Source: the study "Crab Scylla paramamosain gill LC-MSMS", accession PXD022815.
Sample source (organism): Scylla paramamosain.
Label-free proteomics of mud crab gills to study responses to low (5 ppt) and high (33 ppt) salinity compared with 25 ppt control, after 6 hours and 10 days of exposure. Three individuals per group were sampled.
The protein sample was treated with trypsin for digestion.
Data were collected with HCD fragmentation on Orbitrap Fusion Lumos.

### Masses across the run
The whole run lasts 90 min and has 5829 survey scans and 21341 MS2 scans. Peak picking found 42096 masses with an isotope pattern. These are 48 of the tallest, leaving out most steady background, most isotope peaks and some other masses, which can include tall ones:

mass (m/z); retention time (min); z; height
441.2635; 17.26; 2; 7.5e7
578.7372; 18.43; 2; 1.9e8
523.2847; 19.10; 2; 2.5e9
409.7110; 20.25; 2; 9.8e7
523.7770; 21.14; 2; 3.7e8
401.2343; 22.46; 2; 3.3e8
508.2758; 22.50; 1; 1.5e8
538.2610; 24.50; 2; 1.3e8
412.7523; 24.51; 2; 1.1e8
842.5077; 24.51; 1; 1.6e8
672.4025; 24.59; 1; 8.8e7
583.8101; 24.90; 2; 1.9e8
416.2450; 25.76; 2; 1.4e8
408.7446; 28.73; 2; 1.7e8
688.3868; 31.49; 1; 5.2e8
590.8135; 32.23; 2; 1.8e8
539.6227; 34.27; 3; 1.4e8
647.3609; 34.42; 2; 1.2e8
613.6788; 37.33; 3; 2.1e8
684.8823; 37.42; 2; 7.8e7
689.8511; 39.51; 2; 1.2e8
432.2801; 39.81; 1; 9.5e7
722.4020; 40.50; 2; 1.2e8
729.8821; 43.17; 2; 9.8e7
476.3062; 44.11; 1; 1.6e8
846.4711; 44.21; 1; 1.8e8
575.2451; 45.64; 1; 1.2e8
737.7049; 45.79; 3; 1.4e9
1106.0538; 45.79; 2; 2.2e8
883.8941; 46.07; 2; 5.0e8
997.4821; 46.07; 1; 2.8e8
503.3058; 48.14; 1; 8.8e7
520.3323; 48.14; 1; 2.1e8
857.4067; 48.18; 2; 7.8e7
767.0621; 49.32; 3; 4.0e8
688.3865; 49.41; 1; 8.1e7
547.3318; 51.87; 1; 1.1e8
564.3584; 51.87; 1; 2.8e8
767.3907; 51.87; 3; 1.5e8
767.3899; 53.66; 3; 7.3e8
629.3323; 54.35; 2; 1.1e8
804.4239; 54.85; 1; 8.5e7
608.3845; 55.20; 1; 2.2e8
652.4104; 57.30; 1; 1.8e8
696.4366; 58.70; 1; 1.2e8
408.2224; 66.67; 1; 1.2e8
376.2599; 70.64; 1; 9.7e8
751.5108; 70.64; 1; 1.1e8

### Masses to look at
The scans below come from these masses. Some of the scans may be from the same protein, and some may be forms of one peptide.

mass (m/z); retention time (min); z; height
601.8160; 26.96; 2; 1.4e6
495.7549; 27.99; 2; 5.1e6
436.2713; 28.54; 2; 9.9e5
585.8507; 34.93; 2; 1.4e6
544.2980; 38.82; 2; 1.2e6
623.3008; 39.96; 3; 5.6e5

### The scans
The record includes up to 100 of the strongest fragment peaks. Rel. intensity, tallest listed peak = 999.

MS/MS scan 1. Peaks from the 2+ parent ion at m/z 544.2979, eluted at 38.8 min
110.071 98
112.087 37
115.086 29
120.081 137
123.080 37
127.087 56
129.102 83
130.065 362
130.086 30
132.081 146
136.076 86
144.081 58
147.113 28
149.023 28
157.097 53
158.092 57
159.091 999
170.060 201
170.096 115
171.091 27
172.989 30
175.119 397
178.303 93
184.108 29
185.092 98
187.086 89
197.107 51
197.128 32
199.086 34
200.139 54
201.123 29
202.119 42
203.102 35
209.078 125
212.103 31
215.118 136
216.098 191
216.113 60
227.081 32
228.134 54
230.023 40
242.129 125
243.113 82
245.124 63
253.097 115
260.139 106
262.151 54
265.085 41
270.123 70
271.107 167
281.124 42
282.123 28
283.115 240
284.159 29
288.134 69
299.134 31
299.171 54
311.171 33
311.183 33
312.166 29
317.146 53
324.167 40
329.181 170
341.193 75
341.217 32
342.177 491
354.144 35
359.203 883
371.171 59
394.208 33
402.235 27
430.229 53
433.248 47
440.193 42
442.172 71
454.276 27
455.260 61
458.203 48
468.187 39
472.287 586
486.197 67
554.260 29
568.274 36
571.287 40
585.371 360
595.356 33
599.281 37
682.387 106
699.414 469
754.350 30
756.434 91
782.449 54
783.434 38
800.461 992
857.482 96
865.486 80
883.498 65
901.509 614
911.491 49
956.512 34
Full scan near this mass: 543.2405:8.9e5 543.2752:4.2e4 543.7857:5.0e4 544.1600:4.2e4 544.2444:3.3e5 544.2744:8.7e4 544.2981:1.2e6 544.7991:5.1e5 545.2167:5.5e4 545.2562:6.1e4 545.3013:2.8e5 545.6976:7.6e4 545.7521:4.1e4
Top candidate: WTTNLLPSR, near certain, 99%
Protein: 40S ribosomal protein S15a (O3P69_015869, A0AAW0T7Y9)
Annotation: imm. R-NH3 112.087; int PS-CO 157.097; y1-NH3+ 158.092; imm. W 159.091; y1+ 175.119; int PS 185.092; int TT 203.102; int TN 216.098; y4-NH3++ 228.134; y2-NH3+ 245.124; a2+ 260.139; y2+ 262.151; b2-H2O+ 270.123; b2+ 288.134; int TTN-H2O 299.134; int TNL-H2O 311.171; int TTN 317.146; int TNL 329.181; y3-H2O+ 341.193; int NLL 341.217; y3-NH3+ 342.177; y3+ 359.203; b3-H2O+ 371.171; int TTNL 430.229; y4-H2O+ 454.276; y4-NH3+ 455.260; y4+ 472.287; b4-NH3+ 486.197; y5+ 585.371; b5-NH3+ 599.281; y6-NH3+ 682.387; y6+ 699.414; y7-H2O+ 782.449; y7-NH3+ 783.434; y7+ 800.461; y8-H2O+ 883.498; y8+ 901.509

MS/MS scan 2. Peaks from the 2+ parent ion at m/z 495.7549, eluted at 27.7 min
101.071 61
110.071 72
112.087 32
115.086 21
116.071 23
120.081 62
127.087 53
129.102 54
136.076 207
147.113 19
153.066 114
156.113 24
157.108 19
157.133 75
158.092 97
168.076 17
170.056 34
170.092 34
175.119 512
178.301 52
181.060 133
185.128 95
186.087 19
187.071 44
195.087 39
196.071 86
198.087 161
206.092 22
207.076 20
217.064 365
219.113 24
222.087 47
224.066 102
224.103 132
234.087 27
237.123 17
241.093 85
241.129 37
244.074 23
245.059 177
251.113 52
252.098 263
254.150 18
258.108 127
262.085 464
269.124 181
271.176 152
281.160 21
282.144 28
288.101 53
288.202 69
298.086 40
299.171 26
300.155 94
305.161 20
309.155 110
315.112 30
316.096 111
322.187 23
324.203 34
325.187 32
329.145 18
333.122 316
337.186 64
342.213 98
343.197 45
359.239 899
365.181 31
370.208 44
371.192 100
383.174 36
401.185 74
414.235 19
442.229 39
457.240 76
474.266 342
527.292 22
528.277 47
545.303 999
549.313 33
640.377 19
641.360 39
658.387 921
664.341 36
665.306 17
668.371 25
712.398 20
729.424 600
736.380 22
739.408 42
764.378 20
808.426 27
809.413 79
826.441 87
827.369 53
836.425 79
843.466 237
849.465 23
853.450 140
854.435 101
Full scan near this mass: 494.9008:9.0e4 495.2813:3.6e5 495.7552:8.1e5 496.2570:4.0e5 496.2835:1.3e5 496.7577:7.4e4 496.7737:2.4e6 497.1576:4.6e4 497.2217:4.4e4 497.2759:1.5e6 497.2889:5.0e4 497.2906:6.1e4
Top candidate: M[+15.9949]NALADALR, near certain, 99%
Protein: 40S ribosomal protein S15a (O3P69_015869, A0AAW0T7Y9)
Annotation: imm. R-NH3 112.087; y1-H2O+ 157.108; int AL-CO 157.133; y1-NH3+ 158.092; y1+ 175.119; int AL 185.128; int NA 186.087; int AD 187.071; b2-CH4SO+ 198.087; b2-H2O+ 244.074; b2-NH3+ 245.059; int ADA 258.108; b2+ 262.085; b3-CH4SO+ 269.124; y2-NH3+ 271.176; y2+ 288.202; int NAL 299.171; int LAD 300.155; b3-H2O+ 315.112; b3-NH3+ 316.096; b3+ 333.122; y3-NH3+ 342.213; y3+ 359.239; int NALA 370.208; int ALAD 371.192; y4-NH3+ 457.240; y4+ 474.266; y5-H2O+ 527.292; y5-NH3+ 528.277; y5+ 545.303; y6-H2O+ 640.377; y6-NH3+ 641.360; y6+ 658.387; y7-NH3+ 712.398; y7+ 729.424; y8-NH3+ 826.441; y8+ 843.466

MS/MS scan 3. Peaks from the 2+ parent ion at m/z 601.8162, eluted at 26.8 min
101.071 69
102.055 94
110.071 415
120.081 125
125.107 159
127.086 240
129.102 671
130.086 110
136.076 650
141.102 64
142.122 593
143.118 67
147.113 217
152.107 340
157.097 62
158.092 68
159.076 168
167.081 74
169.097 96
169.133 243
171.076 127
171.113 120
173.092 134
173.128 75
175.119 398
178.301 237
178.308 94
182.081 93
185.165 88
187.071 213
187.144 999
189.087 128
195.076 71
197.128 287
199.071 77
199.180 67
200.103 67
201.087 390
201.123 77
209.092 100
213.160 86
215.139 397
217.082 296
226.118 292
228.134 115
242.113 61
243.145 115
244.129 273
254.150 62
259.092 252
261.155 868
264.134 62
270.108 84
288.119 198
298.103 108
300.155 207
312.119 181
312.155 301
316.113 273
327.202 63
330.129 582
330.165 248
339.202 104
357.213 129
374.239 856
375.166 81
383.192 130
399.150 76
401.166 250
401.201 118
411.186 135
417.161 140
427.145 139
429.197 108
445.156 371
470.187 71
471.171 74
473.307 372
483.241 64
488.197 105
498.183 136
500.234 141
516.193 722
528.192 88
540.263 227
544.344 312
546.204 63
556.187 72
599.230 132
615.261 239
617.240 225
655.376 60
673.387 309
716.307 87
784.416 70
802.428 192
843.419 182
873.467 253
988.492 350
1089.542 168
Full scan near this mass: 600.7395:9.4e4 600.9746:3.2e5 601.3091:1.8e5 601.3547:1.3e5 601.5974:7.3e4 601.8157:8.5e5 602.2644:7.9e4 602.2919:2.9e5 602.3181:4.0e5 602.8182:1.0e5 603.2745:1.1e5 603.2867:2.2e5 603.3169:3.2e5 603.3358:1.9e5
Top candidate: LTDAEEAVLNK, near certain, 99%
Protein: 40S ribosomal protein S8 (O3P69_006801, A0AAW0U380)
Annotation: imm. E 102.055; y1-H2O+ 129.102; y1-NH3+ 130.086; y1+ 147.113; a2+ 187.144; b2-H2O+ 197.128; b2+ 215.139; y2-H2O+ 243.145; y2-NH3+ 244.129; y2+ 261.155; int TDA-H2O 270.108; int TDA 288.119; int DAE-H2O 298.103; int EAV 300.155; int AEE-H2O 312.119; b3-H2O+ 312.155; int DAE 316.113; int VLN 327.202; int AEE 330.129; b3+ 330.165; y3-NH3+ 357.213; y3+ 374.239; b4-H2O+ 383.192; int AEEA 401.166; b4+ 401.201; int TDAE 417.161; int EEAV 429.197; int DAEE 445.156; y4+ 473.307; y5+ 544.344; y6-H2O+ 655.376; y6+ 673.387; y7-H2O+ 784.416; y7+ 802.428; y8+ 873.467; y9+ 988.492; y10+ 1089.542

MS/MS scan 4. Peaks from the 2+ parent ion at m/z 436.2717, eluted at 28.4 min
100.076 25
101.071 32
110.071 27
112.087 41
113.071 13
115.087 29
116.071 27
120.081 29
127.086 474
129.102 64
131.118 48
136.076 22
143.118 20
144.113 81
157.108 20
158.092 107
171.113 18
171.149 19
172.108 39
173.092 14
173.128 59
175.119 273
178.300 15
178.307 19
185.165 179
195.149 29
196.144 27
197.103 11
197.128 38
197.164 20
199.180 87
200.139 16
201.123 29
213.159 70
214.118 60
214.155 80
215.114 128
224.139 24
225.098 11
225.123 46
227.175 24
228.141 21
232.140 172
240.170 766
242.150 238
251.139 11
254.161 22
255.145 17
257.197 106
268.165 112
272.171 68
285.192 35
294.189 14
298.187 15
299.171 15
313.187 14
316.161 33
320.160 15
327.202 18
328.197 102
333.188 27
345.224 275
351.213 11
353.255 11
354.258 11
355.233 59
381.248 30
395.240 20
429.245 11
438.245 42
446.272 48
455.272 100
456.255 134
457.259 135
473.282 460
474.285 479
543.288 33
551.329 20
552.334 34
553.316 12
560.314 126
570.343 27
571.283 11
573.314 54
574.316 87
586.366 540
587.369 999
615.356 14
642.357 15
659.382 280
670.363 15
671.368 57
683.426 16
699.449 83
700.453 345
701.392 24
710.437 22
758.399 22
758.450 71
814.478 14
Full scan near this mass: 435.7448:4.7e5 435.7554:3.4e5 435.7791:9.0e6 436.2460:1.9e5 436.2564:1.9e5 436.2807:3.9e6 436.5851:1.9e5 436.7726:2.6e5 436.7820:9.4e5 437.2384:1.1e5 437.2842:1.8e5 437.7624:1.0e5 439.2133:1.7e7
Top candidate: IVVNLTGR, near certain, 99%
Protein: 40S ribosomal protein S15a (O3P69_015869, A0AAW0T7Y9)
Annotation: imm. R-NH3 112.087; y1-H2O+ 157.108; y1-NH3+ 158.092; y1+ 175.119; a2+ 185.165; b2-H2O+ 195.149; b2+ 213.159; y2-NH3+ 215.114; y2+ 232.140; y3-NH3+ 316.161; y3+ 333.188; y4-NH3+ 429.245; y4+ 446.272; y5-NH3+ 543.288; y5+ 560.314; y6-NH3+ 642.357; y6+ 659.382; y7+ 758.450

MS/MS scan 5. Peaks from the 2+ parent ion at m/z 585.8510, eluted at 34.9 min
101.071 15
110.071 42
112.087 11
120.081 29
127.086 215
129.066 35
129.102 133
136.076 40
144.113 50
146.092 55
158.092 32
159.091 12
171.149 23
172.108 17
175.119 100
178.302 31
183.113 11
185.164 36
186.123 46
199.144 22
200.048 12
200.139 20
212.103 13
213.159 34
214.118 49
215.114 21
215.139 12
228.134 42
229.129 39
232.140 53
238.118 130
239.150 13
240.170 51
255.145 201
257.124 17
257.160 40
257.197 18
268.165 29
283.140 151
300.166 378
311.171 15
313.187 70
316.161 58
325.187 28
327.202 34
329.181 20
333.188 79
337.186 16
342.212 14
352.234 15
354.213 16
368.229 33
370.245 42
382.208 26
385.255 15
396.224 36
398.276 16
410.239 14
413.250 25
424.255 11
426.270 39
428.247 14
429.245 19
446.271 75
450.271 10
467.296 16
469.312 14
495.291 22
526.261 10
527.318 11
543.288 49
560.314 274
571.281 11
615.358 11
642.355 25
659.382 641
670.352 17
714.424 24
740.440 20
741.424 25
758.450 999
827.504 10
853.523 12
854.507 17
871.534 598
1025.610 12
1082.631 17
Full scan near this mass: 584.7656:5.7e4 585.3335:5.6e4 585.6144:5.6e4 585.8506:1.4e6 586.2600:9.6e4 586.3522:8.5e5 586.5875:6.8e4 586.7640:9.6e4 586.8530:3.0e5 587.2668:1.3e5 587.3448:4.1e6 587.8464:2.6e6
Relative to scan 4, the neutral mass is about 299.16 Da heavier. Recurring here: scan 4's y1+, y2+, y3+, y4+, y5+, y6+ and y7+.
Top candidate: AGK[+43.0058]IVVNLTGR, very likely, 90%
Protein: 40S ribosomal protein S15a (O3P69_015869, A0AAW0T7Y9)
Annotation: a2+ 101.071; imm. R-NH3 112.087; b2+ 129.066; y1-NH3+ 158.092; int VV-CO 171.149; y1+ 175.119; int IV-CO 185.164; int VN-CO 186.123; int VV 199.144; int NL-CO 200.139; int IV 213.159; int VN 214.118; y2-NH3+ 215.114; int LT 215.139; int NL 228.134; int GK[+43.0058] 229.129; y2+ 232.140; b3-NH3+ 283.140; b3+ 300.166; int NLT-H2O 311.171; int VVN 313.187; y3-NH3+ 316.161; int VNL 327.202; int NLT 329.181; y3+ 333.188; int GK[+43.0058]I 342.212; b7-H2O++ 354.213; a4+ 385.255; b4-NH3+ 396.224; b4+ 413.250; int IVVN 426.270; int VNLT 428.247; y4-NH3+ 429.245; y4+ 446.271; b5-NH3+ 495.291; y5-NH3+ 543.288; y5+ 560.314; y6-NH3+ 642.355; y6+ 659.382; y7-H2O+ 740.440; y7-NH3+ 741.424; y7+ 758.450; y8-H2O+ 853.523; y8-NH3+ 854.507; y8+ 871.534; y9-NH3+ 1025.610; y10-NH3+ 1082.631

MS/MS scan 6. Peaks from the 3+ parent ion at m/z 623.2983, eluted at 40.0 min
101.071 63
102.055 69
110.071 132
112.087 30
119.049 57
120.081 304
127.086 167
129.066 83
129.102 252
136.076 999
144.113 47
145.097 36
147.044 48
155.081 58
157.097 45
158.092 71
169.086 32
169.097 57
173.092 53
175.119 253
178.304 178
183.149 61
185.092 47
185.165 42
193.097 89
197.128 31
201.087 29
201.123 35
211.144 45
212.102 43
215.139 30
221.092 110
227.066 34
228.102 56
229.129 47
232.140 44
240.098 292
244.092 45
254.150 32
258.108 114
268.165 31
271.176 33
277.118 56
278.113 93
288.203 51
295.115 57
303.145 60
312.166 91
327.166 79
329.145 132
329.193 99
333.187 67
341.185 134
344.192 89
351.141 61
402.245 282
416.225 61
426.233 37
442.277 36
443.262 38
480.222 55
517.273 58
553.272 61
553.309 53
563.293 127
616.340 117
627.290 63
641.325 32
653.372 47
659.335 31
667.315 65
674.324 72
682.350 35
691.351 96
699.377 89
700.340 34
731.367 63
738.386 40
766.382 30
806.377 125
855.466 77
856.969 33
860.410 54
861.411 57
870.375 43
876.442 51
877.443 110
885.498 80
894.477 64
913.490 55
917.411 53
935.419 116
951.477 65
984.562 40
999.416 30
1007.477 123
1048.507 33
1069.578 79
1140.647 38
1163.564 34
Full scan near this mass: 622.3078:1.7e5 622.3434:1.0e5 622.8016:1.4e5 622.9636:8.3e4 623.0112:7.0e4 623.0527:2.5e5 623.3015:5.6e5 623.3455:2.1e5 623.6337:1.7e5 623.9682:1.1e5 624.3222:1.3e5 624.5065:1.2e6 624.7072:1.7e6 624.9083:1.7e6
Top candidate: TAK[+43.0058]VESPLEDQFM[+15.9949]TGR, very likely, 90%
Protein: 40S ribosomal protein S8 (O3P69_006801, A0AAW0U380)
Annotation: imm. Q 101.071; imm. E 102.055; imm. R-NH3 112.087; imm. F 120.081; a2+ 145.097; b2-H2O+ 155.081; y1-NH3+ 158.092; b2+ 173.092; y1+ 175.119; y2+ 232.140; b3-NH3+ 327.166; y3+ 333.187; b3+ 344.192; y4-CH4SO+ 416.225; b4-NH3+ 426.233; b4+ 443.262; y4+ 480.222; y5-CH4SO+ 563.293; y5+ 627.290; b6-H2O+ 641.325; b6+ 659.335; y6-CH4SO+ 691.351; y7-CH4SO+ 806.377; y7+ 870.375; y8-CH4SO+ 935.419; y8+ 999.416; y9-CH4SO+ 1048.507

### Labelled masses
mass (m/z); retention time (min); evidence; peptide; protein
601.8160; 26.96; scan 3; LTDAEEAVLNK; 40S ribosomal protein S8 (A0AAW0U380)
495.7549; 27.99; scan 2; M[+15.9949]NALADALR; 40S ribosomal protein S15a (A0AAW0T7Y9)
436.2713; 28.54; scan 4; IVVNLTGR; 40S ribosomal protein S15a (A0AAW0T7Y9)
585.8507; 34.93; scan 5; AGK[+43.0058]IVVNLTGR; 40S ribosomal protein S15a (A0AAW0T7Y9)
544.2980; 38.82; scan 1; WTTNLLPSR; 40S ribosomal protein S15a (A0AAW0T7Y9)
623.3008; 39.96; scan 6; TAK[+43.0058]VESPLEDQFM[+15.9949]TGR; 40S ribosomal protein S8 (A0AAW0U380)

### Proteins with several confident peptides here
- Scans 1, 2, 4 and 5: 4 peptides of 40S ribosomal protein S15a (O3P69_015869, A0AAW0T7Y9). These scans cover residues 4-12, 58-68 and 89-97 of its 130 residues.
- Scans 3 and 6: 2 peptides of 40S ribosomal protein S8 (O3P69_006801, A0AAW0U380). These scans cover residues 129-139 and 155-170 of its 209 residues.